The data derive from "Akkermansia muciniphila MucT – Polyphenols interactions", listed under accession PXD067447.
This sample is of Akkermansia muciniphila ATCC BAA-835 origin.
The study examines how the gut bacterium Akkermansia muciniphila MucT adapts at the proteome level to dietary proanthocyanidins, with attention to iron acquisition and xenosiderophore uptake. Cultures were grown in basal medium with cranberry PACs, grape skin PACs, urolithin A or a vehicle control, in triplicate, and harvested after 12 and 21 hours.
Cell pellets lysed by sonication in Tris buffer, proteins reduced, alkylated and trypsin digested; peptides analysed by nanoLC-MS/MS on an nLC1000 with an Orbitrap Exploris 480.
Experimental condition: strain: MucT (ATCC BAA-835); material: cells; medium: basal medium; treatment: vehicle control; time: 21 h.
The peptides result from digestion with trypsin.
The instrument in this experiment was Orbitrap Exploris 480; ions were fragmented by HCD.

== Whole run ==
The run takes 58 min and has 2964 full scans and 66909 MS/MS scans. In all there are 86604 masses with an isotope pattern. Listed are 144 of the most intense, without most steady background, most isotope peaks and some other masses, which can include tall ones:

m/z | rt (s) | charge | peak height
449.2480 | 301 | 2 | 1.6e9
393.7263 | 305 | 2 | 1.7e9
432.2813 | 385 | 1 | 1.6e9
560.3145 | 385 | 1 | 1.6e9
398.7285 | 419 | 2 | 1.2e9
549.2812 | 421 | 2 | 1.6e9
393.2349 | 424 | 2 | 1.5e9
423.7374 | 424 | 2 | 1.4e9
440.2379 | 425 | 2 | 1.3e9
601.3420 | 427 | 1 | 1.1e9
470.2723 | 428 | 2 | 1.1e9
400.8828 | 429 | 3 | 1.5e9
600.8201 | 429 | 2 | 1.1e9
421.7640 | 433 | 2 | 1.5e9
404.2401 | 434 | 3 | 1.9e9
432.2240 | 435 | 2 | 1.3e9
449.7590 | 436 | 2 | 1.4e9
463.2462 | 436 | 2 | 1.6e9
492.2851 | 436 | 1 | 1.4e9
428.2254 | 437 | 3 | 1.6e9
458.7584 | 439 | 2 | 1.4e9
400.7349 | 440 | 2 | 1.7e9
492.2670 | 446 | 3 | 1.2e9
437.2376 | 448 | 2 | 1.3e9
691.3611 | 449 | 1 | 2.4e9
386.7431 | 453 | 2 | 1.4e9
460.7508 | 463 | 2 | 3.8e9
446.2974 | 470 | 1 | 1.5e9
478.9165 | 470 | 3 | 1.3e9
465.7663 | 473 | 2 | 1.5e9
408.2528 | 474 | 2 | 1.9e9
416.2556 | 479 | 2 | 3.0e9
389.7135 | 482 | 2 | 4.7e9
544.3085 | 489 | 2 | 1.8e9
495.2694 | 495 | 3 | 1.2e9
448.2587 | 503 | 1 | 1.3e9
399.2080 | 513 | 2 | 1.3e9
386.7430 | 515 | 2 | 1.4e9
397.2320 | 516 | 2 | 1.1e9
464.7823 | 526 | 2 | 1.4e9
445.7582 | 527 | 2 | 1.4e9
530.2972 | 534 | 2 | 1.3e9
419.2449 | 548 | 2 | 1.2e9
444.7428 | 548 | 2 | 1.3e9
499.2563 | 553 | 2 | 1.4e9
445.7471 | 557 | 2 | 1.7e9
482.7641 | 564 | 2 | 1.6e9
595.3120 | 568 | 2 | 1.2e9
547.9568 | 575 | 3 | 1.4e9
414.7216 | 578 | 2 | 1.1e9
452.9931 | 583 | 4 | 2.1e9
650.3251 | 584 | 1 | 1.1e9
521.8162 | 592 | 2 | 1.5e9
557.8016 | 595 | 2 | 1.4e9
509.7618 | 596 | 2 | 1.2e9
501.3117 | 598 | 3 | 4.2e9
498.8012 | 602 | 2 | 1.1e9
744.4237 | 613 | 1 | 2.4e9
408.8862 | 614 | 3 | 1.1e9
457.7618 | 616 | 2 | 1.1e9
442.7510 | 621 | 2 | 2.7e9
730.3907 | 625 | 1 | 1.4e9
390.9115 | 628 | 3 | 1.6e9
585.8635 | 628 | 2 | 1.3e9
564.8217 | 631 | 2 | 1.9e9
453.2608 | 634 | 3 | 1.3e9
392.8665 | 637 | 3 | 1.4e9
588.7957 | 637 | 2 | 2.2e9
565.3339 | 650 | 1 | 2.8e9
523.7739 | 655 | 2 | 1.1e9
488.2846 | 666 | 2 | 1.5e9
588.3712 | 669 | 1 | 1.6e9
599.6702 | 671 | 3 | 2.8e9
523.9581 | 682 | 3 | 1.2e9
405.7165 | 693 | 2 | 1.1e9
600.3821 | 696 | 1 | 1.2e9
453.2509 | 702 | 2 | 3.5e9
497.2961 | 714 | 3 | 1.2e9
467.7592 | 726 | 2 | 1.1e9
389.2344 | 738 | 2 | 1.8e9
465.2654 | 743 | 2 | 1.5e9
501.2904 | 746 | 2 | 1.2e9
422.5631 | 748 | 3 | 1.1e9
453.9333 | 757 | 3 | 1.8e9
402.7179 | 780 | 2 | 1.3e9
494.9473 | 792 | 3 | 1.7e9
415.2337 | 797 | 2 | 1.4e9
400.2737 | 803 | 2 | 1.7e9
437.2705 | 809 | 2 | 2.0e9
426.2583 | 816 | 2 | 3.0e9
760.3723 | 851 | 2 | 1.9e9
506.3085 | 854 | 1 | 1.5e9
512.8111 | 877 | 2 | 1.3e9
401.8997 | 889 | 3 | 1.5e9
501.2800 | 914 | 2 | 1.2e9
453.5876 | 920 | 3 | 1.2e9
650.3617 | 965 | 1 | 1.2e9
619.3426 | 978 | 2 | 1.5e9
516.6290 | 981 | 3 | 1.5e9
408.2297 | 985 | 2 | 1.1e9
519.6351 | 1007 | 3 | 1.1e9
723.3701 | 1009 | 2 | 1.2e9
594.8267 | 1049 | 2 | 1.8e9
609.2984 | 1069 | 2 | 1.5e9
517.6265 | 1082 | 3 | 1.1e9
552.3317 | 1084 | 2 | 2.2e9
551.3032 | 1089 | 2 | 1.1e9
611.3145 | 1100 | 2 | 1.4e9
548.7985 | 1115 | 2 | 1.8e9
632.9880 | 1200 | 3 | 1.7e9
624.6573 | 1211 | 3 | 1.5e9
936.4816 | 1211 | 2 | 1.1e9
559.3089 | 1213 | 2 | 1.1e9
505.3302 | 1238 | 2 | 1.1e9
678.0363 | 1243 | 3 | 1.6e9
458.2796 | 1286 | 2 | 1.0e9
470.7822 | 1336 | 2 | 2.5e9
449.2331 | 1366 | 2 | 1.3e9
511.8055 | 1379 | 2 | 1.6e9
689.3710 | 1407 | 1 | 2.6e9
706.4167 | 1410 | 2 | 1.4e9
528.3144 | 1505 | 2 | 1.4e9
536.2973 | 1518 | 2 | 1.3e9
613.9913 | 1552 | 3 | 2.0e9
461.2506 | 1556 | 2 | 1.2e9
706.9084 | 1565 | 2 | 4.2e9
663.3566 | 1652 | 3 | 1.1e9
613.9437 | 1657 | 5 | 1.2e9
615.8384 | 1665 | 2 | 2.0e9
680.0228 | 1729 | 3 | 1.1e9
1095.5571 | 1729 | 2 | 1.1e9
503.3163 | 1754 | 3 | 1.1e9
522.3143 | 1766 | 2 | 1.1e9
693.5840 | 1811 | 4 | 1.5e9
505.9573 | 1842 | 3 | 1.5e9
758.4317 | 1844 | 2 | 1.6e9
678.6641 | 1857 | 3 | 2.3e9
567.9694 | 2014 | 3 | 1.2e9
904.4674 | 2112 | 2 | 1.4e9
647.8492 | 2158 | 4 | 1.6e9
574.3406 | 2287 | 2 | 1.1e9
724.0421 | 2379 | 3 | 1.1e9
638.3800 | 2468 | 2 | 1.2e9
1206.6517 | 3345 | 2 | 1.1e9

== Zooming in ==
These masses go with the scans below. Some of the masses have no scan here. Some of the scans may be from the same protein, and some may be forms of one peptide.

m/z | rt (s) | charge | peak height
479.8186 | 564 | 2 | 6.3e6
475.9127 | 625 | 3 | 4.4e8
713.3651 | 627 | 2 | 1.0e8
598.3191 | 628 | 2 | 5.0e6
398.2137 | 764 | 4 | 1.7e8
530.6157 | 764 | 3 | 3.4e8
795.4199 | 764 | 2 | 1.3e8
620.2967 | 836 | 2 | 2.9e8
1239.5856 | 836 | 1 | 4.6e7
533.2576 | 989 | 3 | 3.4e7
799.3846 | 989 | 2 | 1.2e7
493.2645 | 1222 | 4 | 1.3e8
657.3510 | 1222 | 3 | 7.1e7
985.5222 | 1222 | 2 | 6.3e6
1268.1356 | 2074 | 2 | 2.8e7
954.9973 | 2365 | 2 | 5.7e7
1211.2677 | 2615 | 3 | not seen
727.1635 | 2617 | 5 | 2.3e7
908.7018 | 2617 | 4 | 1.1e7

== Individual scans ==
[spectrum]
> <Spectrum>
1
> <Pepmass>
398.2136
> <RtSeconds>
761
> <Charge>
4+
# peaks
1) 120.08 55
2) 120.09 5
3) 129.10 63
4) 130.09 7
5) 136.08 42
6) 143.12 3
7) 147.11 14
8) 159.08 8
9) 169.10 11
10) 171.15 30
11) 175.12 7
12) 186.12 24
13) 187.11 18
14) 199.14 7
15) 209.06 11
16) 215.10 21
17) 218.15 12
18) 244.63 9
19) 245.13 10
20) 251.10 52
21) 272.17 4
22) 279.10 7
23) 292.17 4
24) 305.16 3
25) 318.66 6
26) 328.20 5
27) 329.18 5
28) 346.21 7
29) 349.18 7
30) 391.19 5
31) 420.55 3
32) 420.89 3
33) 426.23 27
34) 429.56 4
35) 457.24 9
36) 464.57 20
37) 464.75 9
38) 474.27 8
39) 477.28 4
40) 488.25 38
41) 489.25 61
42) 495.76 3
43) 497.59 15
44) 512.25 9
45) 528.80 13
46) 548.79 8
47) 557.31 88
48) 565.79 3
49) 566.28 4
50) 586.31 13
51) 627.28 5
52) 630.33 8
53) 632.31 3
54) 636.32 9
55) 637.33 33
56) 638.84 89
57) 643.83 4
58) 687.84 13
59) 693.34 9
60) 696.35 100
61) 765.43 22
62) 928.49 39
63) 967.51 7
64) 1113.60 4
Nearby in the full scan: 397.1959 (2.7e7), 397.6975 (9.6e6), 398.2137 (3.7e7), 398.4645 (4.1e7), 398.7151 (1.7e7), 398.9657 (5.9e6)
Possible identities:
- VVDYGKYKYQQAK [99%]
Fragment matches:
147.11	y1
218.15	y2
346.21	y3
474.27	y4
637.33	y5
765.43	y6
928.49	y7
464.75	y7++
528.80	y8++
1113.60	y9
557.31	y9++
638.84	y10++
426.23	y10+++
696.35	y11++
464.57	y11+++
497.59	y12+++
199.14	b2
129.10	y1-H2O
130.09	y1-NH3
328.20	y3-H2O
329.18	y3-NH3
457.24	y4-NH3
548.79	y9-NH3++
630.33	y10-NH3++
687.84	y11-NH3++
171.15	a2
186.12	internal-GK
187.11	internal-VD-CO
215.10	internal-VD
251.10	internal-DY-CO
279.10	internal-DY
292.17	internal-KY
349.18	internal-YGK
477.28	internal-GKYK
512.25	internal-YGKY
136.08	immonium Y

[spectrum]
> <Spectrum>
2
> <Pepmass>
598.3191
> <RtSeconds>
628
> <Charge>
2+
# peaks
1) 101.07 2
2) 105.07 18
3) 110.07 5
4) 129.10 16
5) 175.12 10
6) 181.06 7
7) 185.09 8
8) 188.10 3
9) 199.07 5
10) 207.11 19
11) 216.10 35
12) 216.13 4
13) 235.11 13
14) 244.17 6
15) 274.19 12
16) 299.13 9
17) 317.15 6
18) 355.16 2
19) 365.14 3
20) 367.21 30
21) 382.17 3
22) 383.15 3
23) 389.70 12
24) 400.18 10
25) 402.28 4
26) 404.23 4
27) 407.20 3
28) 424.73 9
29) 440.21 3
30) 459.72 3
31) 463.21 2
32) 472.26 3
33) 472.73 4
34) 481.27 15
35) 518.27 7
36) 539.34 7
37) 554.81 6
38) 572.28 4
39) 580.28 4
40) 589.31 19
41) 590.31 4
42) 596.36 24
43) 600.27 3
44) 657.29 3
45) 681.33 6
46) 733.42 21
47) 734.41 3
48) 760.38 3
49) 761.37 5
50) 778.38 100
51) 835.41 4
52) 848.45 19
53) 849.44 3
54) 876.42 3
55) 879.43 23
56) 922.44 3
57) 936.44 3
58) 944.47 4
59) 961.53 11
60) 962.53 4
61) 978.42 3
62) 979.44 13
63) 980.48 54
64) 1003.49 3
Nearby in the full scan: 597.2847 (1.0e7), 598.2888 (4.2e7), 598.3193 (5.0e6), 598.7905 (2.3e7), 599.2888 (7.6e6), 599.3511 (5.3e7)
Possible identities:
- SFLDHGHKVR [99%]
Fragment matches:
175.12	y1
274.19	y2
402.28	y3
539.34	y4
596.36	y5
733.42	y6
367.21	y6++
848.45	y7
424.73	y7++
961.53	y8
481.27	y8++
554.81	y9++
235.11	b2
463.21	b4
922.44	b8
472.26	y8-H2O++
207.11	a2
589.31	p-H2O++
110.07	immonium H

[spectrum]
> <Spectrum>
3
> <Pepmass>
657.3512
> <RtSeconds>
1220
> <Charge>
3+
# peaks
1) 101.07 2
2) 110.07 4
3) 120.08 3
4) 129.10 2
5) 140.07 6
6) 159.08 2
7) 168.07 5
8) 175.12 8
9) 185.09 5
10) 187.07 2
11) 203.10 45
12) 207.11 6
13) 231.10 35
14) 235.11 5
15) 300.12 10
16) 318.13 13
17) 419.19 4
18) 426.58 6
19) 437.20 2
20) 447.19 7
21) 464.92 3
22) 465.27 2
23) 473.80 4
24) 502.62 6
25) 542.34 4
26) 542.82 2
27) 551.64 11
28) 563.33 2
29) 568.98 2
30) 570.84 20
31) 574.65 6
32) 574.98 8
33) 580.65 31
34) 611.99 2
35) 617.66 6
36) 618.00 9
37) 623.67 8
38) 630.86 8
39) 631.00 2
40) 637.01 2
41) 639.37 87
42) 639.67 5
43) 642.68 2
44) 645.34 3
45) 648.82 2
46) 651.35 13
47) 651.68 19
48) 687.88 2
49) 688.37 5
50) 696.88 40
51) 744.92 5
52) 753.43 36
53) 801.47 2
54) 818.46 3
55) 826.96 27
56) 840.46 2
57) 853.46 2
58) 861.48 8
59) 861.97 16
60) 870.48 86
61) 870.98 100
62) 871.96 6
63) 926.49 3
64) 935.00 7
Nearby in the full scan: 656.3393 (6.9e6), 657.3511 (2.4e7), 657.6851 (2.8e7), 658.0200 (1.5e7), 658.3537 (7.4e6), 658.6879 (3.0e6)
Possible identities:
- TESFLDHGHKVRFQLR [99%]
Fragment matches:
175.12	y1
563.33	y4
473.80	y7++
570.84	y9++
639.37	y10++
696.88	y11++
753.43	y12++
826.96	y13++
551.64	y13+++
870.48	y14++
580.65	y14+++
935.00	y15++
623.67	y15+++
231.10	b2
318.13	b3
801.47	y6-NH3
630.86	y10-NH3++
687.88	y11-H2O++
688.37	y11-NH3++
744.92	y12-NH3++
861.48	y14-H2O++
861.97	y14-NH3++
300.12	b3-H2O
447.19	b4-H2O
203.10	a2
651.35	p-H2O+++
651.68	p-NH3+++
207.11	internal-SF-CO
235.11	internal-SF
101.07	immonium Q
110.07	immonium H
120.08	immonium F
870.98	y14++ isotope

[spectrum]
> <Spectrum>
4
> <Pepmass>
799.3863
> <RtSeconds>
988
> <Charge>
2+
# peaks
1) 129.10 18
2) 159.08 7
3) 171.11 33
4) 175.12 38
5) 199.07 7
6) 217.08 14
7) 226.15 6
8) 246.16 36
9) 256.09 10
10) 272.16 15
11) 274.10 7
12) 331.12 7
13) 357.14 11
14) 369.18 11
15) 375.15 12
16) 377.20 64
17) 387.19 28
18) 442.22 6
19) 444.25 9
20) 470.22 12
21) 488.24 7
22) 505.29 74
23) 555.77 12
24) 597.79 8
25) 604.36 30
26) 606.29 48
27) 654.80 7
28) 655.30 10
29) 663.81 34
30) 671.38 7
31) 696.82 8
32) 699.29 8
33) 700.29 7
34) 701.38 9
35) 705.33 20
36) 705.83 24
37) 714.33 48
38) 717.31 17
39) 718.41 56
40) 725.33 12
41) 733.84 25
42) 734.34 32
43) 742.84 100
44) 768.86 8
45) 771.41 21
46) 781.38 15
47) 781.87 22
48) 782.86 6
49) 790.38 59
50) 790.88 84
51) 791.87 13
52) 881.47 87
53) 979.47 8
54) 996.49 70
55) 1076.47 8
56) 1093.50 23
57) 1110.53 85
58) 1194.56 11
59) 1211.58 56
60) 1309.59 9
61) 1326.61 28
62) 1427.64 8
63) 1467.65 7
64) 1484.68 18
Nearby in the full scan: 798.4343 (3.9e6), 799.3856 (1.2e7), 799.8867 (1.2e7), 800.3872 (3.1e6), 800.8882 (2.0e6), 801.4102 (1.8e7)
Possible identities:
- IGTDTNDYNVKMAR [99%]
Fragment matches:
175.12	y1
246.16	y2
377.20	y3
505.29	y4
604.36	y5
718.41	y6
881.47	y7
996.49	y8
1110.53	y9
555.77	y9++
1211.58	y10
606.29	y10++
1326.61	y11
663.81	y11++
714.33	y12++
1484.68	y13
742.84	y13++
171.11	b2
272.16	b3
387.19	b4
488.24	b5
717.31	b7
701.38	y6-NH3
979.47	y8-NH3
1194.56	y10-NH3
597.79	y10-NH3++
1309.59	y11-NH3
654.80	y11-H2O++
655.30	y11-NH3++
705.33	y12-H2O++
1467.65	y13-NH3
733.84	y13-H2O++
734.34	y13-NH3++
369.18	b4-H2O
470.22	b5-H2O
699.29	b7-H2O
790.38	p-H2O++
790.88	p-NH3++
159.08	internal-GT
199.07	internal-TD-H2O
217.08	internal-TD
256.09	internal-GTD-H2O
274.10	internal-GTD
331.12	internal-DTN
375.15	internal-GTDT
705.83	y12-H2O++ isotope

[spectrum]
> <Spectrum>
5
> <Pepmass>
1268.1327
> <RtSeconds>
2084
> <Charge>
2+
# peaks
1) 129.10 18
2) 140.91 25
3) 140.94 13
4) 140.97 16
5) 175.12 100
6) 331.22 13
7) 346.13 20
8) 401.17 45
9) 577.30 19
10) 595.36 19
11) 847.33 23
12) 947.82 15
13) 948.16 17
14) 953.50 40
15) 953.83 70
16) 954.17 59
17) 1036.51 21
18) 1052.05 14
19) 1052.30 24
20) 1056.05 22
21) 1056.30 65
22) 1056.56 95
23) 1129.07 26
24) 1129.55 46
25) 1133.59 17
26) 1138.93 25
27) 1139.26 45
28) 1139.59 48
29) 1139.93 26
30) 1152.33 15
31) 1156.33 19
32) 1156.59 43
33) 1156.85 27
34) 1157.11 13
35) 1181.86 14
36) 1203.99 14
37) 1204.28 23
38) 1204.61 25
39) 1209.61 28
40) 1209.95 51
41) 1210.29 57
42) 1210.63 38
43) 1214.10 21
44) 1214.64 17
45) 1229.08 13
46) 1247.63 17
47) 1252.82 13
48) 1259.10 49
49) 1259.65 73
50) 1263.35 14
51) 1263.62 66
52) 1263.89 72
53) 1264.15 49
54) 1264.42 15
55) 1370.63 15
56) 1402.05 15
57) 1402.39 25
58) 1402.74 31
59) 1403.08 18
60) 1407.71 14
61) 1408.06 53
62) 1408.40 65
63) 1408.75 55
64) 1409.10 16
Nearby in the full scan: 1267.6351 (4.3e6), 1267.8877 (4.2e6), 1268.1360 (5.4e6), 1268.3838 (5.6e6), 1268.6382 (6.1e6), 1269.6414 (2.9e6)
Possible identities:
- GRENAHQELGYDVFNKVIADMK selected as M+1 [20%]
- AGGM[Oxidation]APAAGMLMEVRRLLDEGAFR [15%]
- GREN[Deamidated]AHQELGYDVFNKVIADMK [15%]
- GRENAHQELGYDVFN[Deamidated]KVIADMK [5%]
Fragment matches for the first candidate:
577.30	y5
1370.63	b12
1129.07	b20++
129.10	y1-H2O
1259.10	p-NH3++

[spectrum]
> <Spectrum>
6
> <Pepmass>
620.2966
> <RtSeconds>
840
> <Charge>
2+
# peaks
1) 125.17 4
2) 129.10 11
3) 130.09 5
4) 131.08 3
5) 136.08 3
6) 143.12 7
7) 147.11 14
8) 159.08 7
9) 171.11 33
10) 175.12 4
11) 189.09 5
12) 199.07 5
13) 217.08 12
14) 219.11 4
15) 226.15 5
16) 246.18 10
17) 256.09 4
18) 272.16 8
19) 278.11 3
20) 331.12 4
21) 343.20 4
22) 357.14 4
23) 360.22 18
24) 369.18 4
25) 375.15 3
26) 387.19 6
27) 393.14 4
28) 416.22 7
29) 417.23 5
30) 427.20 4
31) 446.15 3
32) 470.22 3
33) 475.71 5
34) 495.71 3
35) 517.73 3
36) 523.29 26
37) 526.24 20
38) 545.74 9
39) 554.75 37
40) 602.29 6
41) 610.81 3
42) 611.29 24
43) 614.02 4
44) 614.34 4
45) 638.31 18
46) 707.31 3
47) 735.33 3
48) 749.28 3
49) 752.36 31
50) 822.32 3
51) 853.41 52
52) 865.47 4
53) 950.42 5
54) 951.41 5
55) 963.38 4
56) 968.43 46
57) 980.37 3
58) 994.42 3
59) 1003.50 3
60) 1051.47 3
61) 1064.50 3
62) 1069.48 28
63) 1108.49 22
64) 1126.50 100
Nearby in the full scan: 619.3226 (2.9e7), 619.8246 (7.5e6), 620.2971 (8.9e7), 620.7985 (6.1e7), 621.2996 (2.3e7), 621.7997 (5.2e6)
Against scan 4, the neutral mass is about 358.18 Da lighter. The peaks in common include scan 4's b2, b3 and b4. Shifted by that mass: scan 4's y4 to 147.11 (y1 here), y5 to 246.18 (y2 here), y6 to 360.22 (y3 here), y7 to 523.29 (y4 here), y8 to 638.31 (y5 here).
Possible identities:
- IGTDTNDYNVK [99%]
Fragment matches:
147.11	y1
246.18	y2
360.22	y3
523.29	y4
638.31	y5
752.36	y6
853.41	y7
427.20	y7++
968.43	y8
1069.48	y9
1126.50	y10
171.11	b2
272.16	b3
387.19	b4
994.42	b9
129.10	y1-H2O
130.09	y1-NH3
343.20	y3-NH3
735.33	y6-NH3
950.42	y8-H2O
951.41	y8-NH3
475.71	y8-H2O++
1051.47	y9-H2O
526.24	y9-H2O++
1108.49	y10-H2O
554.75	y10-H2O++
369.18	b4-H2O
143.12	a2
611.29	p-H2O++
131.08	internal-GT-CO
159.08	internal-GT
189.09	internal-TD-CO
199.07	internal-TD-H2O
217.08	internal-TD
278.11	internal-YN
331.12	internal-DTN
375.15	internal-GTDT
393.14	internal-NDY
446.15	internal-DTND
136.08	immonium Y

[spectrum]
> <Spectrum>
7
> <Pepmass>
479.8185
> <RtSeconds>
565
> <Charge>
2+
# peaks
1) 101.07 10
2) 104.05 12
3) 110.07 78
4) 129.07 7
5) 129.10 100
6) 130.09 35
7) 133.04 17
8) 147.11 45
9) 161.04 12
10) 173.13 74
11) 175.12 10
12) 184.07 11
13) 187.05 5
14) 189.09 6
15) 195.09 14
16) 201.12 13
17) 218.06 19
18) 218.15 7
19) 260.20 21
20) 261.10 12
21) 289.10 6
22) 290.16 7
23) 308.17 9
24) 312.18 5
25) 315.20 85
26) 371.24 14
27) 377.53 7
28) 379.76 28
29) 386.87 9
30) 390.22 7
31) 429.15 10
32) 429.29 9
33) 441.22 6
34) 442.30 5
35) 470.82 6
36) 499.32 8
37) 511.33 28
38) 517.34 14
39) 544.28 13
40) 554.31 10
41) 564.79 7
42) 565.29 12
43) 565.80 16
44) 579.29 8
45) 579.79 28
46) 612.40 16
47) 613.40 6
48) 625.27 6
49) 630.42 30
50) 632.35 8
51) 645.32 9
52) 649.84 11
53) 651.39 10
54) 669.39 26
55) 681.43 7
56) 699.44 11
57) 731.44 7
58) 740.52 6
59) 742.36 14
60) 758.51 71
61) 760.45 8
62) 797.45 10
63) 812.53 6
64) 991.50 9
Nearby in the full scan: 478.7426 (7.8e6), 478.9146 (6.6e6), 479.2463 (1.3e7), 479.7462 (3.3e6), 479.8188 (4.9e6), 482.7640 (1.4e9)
Possible identities:
- TVKLKEIK [99%]
Fragment matches:
147.11	y1
260.20	y2
517.34	y4
630.42	y5
758.51	y6
379.76	y6++
429.29	y7++
201.12	b2
442.30	b4
699.44	b6
812.53	b7
129.10	y1-H2O
130.09	y1-NH3
499.32	y4-H2O
612.40	y5-H2O
613.40	y5-NH3
681.43	b6-H2O
173.13	a2
Looks chimeric with: GCGAGTPVPAK (2+), giving b2 161.04, b3 218.06, y2 218.15, b4 289.10, y3 315.20, y5 511.33, y7 669.39, y9 797.45

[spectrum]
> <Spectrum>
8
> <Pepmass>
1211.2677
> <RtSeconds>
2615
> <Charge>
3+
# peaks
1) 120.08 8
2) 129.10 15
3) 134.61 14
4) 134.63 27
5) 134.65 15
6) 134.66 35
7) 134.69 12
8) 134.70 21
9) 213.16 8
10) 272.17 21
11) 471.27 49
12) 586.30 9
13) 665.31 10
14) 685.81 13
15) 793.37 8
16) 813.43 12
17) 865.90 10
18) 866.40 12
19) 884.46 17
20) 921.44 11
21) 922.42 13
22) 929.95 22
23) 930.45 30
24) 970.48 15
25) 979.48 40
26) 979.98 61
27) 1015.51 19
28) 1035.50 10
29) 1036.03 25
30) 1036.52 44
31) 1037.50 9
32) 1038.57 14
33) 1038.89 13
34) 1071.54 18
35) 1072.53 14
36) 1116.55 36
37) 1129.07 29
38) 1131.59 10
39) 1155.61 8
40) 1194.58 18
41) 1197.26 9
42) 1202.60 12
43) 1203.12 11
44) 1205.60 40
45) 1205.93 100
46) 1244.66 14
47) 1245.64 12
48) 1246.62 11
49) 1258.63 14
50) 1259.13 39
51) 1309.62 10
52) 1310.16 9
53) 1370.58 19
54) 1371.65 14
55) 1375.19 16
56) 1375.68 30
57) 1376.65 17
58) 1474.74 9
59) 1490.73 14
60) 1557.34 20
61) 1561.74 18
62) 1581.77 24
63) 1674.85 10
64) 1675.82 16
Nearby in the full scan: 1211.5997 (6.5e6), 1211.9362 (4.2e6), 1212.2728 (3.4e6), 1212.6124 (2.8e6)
Possible identities:
- GRENAHQELGYDVFNKVIADMKTMAQVDQAPR [99%]
Fragment matches:
272.17	y2
471.27	y4
586.30	y5
813.43	y7
884.46	y8
1015.51	y9
1116.55	y10
1244.66	y11
1375.68	y12
1490.73	y13
1561.74	y14
1674.85	y15
1131.59	y20++
665.31	b6
793.37	b7
922.42	b8
1035.50	b9
685.81	b12++
865.90	b15++
929.95	b16++
979.48	b17++
1036.03	b18++
1071.54	b19++
1129.07	b20++
1194.58	b21++
1258.63	b22++
921.44	b16-NH3++
970.48	b17-H2O++
1205.60	p-NH3+++
213.16	internal-VI
120.08	immonium F
930.45	b16++ isotope
979.98	b17++ isotope
1205.93	p-NH3+++ isotope
1259.13	b22++ isotope

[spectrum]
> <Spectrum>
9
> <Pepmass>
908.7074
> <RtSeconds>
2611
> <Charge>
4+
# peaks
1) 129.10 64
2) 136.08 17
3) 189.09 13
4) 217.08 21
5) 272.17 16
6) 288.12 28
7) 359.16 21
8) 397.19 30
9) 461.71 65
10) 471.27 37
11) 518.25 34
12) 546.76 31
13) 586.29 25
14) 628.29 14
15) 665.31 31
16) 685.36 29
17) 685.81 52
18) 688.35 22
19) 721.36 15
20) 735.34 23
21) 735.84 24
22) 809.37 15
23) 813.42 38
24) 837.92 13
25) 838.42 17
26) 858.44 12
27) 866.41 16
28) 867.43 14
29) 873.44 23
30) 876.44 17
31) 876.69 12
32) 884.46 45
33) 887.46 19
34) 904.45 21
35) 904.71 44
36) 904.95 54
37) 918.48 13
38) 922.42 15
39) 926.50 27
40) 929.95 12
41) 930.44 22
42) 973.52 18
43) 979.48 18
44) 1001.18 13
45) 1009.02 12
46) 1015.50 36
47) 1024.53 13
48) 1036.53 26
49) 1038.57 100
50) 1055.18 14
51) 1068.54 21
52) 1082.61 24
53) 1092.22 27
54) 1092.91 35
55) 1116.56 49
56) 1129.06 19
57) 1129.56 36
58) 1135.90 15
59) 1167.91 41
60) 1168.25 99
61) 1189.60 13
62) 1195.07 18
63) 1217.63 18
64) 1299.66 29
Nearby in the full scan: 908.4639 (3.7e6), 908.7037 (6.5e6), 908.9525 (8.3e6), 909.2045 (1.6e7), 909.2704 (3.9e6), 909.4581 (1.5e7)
The same neutral mass as scan 8, in a different charge state and at about the same time. Recurring here: scan 8's b20++, y2, y4, y5, y7, y8, y9 and y10.
Possible identities:
- GRENAHQELGYDVFNKVIADMKTMAQVDQAPR [90%]
Fragment matches:
272.17	y2
471.27	y4
586.29	y5
685.36	y6
813.42	y7
884.46	y8
1015.50	y9
1116.56	y10
688.35	y12++
837.92	y15++
887.46	y16++
665.31	b6
397.19	b7++
922.42	b8
461.71	b8++
518.25	b9++
546.76	b10++
628.29	b11++
685.81	b12++
735.34	b13++
929.95	b16++
979.48	b17++
1129.06	b20++
867.43	y8-NH3
136.08	immonium Y
735.84	b13++ isotope
838.42	y15++ isotope
930.44	b16++ isotope
1129.56	b20++ isotope

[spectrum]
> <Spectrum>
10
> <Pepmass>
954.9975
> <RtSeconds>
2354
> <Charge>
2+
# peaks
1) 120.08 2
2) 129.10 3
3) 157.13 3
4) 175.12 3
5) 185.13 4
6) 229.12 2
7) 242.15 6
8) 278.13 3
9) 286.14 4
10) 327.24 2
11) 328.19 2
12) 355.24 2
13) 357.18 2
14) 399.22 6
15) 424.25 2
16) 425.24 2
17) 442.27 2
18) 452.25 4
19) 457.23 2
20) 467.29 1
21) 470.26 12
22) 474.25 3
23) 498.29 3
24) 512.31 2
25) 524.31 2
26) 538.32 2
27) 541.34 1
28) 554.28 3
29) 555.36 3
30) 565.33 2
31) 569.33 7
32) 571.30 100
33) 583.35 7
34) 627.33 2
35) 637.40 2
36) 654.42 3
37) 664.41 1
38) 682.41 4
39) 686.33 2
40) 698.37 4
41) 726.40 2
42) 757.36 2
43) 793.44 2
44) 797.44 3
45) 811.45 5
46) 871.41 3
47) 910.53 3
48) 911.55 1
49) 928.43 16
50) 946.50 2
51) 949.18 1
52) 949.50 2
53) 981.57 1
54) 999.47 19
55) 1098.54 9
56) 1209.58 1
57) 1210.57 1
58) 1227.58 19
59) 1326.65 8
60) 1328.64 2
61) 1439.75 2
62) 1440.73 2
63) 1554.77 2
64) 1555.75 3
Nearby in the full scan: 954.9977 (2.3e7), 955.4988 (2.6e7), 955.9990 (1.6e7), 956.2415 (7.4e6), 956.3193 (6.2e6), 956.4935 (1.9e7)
Possible identities:
- ALGLDLVEVAGNADPPVCR [99%]
Fragment matches:
175.12	y1
278.13	y2
474.25	y4
571.30	y5
686.33	y6
757.36	y7
871.41	y8
928.43	y9
999.47	y10
1098.54	y11
1227.58	y12
1326.65	y13
1554.77	y15
185.13	b2
242.15	b3
355.24	b4
470.26	b5
583.35	b6
682.41	b7
811.45	b8
910.53	b9
981.57	b10
457.23	y4-NH3
554.28	y5-NH3
452.25	b5-H2O
565.33	b6-H2O
664.41	b7-H2O
157.13	a2
327.24	a4
442.27	a5
654.42	a7
229.12	internal-LD
286.14	internal-GLD
328.19	internal-DLV
357.18	internal-EVAG
399.22	internal-LGLD

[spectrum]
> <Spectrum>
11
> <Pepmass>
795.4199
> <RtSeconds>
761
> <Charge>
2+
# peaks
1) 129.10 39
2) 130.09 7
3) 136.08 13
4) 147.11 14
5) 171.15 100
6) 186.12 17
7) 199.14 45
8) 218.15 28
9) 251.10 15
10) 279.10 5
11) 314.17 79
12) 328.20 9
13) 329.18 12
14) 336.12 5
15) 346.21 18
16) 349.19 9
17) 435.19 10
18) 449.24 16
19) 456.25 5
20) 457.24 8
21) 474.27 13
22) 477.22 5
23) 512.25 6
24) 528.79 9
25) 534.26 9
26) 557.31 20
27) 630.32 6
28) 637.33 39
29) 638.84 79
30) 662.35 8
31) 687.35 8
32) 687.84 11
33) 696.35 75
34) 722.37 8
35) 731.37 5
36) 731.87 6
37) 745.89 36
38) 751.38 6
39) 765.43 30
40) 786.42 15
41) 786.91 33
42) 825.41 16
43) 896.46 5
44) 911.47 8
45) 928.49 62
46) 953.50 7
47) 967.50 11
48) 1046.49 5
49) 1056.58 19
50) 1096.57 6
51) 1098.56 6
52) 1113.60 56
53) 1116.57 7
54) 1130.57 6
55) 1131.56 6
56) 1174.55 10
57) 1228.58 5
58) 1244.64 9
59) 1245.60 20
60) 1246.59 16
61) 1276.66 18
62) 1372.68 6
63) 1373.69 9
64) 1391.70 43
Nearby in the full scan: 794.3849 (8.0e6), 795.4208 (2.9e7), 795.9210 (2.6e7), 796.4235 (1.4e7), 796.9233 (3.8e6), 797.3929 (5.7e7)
Same neutral mass as scan 1, at another charge and at about the same time. Shared peaks include that scan's y5, y6, y7, y8++, y9, y9++, y10++ and y11++.
Possible identities:
- VVDYGKYKYQQAK [99%]
Fragment matches:
147.11	y1
218.15	y2
346.21	y3
474.27	y4
637.33	y5
765.43	y6
928.49	y7
1056.58	y8
528.79	y8++
1113.60	y9
557.31	y9++
1276.66	y10
638.84	y10++
1391.70	y11
696.35	y11++
745.89	y12++
199.14	b2
314.17	b3
534.26	b5
662.35	b6
825.41	b7
953.50	b8
1116.57	b9
1244.64	b10
1372.68	b11
722.37	b12++
129.10	y1-H2O
130.09	y1-NH3
328.20	y3-H2O
329.18	y3-NH3
456.25	y4-H2O
457.24	y4-NH3
1096.57	y9-NH3
630.32	y10-NH3++
1373.69	y11-H2O
687.35	y11-H2O++
687.84	y11-NH3++
1098.56	b9-H2O
171.15	a2
786.42	p-H2O++
786.91	p-NH3++
186.12	internal-GK
251.10	internal-DY-CO
279.10	internal-DY
336.12	internal-DYG
349.19	internal-YGK
435.19	internal-VDYG
512.25	internal-YGKY
136.08	immonium Y

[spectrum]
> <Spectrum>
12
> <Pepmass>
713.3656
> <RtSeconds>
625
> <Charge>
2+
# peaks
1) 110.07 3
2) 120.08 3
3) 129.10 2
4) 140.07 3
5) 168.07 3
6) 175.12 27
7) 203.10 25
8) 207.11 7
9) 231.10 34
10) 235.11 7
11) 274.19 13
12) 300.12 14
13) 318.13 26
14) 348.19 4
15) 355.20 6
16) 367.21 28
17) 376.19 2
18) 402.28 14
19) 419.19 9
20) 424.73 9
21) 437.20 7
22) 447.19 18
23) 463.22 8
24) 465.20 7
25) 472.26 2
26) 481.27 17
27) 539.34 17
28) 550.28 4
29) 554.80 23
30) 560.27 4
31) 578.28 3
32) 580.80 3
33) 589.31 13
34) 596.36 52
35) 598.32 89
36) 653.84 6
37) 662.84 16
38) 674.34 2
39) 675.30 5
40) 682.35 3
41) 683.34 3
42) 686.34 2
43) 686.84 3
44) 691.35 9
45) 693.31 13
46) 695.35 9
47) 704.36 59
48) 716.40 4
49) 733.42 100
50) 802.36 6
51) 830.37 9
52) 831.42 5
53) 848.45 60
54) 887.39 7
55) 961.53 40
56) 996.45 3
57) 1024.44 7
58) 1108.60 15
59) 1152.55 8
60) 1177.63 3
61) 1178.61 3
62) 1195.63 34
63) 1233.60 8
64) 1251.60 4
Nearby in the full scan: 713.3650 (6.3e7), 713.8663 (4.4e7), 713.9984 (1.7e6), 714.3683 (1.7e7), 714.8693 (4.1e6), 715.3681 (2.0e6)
Relative to scan 2, the neutral mass is about 230.09 Da heavier. Shared peaks include that scan's y5, y6, y6++, y7, y7++, y8, y8++ and y9++. Shifted by that mass: scan 2's b2 to 465.20 (b4 here), b4 to 693.31 (b6 here), b8 to 1152.55 (b10 here).
Possible identities:
- TESFLDHGHKVR [99%]
Fragment matches:
175.12	y1
274.19	y2
402.28	y3
539.34	y4
596.36	y5
733.42	y6
367.21	y6++
848.45	y7
424.73	y7++
961.53	y8
481.27	y8++
1108.60	y9
554.80	y9++
1195.63	y10
598.32	y10++
662.84	y11++
231.10	b2
318.13	b3
465.20	b4
578.28	b5
693.31	b6
830.37	b7
887.39	b8
1024.44	b9
1152.55	b10
1251.60	b11
716.40	y6-NH3
831.42	y7-NH3
472.26	y8-H2O++
1177.63	y10-H2O
1178.61	y10-NH3
589.31	y10-H2O++
653.84	y11-H2O++
300.12	b3-H2O
447.19	b4-H2O
560.27	b5-H2O
1233.60	b11-H2O
203.10	a2
437.20	a4
550.28	a5
996.45	a9
704.36	p-H2O++
207.11	internal-SF-CO
235.11	internal-SF
348.19	internal-SFL
376.19	internal-FLD
463.22	internal-SFLD
110.07	immonium H
120.08	immonium F

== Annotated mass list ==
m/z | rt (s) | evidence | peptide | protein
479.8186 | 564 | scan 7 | TVKLKEIK | infC
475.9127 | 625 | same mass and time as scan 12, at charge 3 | TESFLDHGHKVR | infC
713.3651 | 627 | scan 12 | TESFLDHGHKVR | infC
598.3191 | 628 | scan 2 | SFLDHGHKVR | infC
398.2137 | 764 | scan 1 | VVDYGKYKYQQAK | infC
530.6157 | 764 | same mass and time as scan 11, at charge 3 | VVDYGKYKYQQAK | infC
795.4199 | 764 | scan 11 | VVDYGKYKYQQAK | infC
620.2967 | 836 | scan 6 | IGTDTNDYNVK | infC
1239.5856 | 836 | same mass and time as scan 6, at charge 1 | IGTDTNDYNVK | infC
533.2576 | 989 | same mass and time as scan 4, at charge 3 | IGTDTNDYNVKMAR | infC
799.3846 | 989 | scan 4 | IGTDTNDYNVKMAR | infC
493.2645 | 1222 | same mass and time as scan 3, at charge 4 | TESFLDHGHKVRFQLR | infC
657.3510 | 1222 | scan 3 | TESFLDHGHKVRFQLR | infC
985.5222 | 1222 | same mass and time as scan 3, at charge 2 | TESFLDHGHKVRFQLR | infC
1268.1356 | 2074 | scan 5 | GRENAHQELGYDVFNKVIADMK selected as M+1 (only a guess) | infC, if the peptide is right
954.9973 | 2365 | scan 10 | ALGLDLVEVAGNADPPVCR | infC
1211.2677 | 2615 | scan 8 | GRENAHQELGYDVFNKVIADMKTMAQVDQAPR | infC
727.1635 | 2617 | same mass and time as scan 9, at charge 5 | GRENAHQELGYDVFNKVIADMKTMAQVDQAPR | infC
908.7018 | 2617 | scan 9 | GRENAHQELGYDVFNKVIADMKTMAQVDQAPR | infC

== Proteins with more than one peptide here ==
- Scans 1, 2, 3, 4, 6, 7, 8, 9, 10, 11 and 12: 9 peptides of Translation initiation factor IF-3 (infC, B2UMJ5). These scans cover residues 56-87, 96-103, 106-135 and 138-169 of its 212 residues. Scan 5 may belong here too.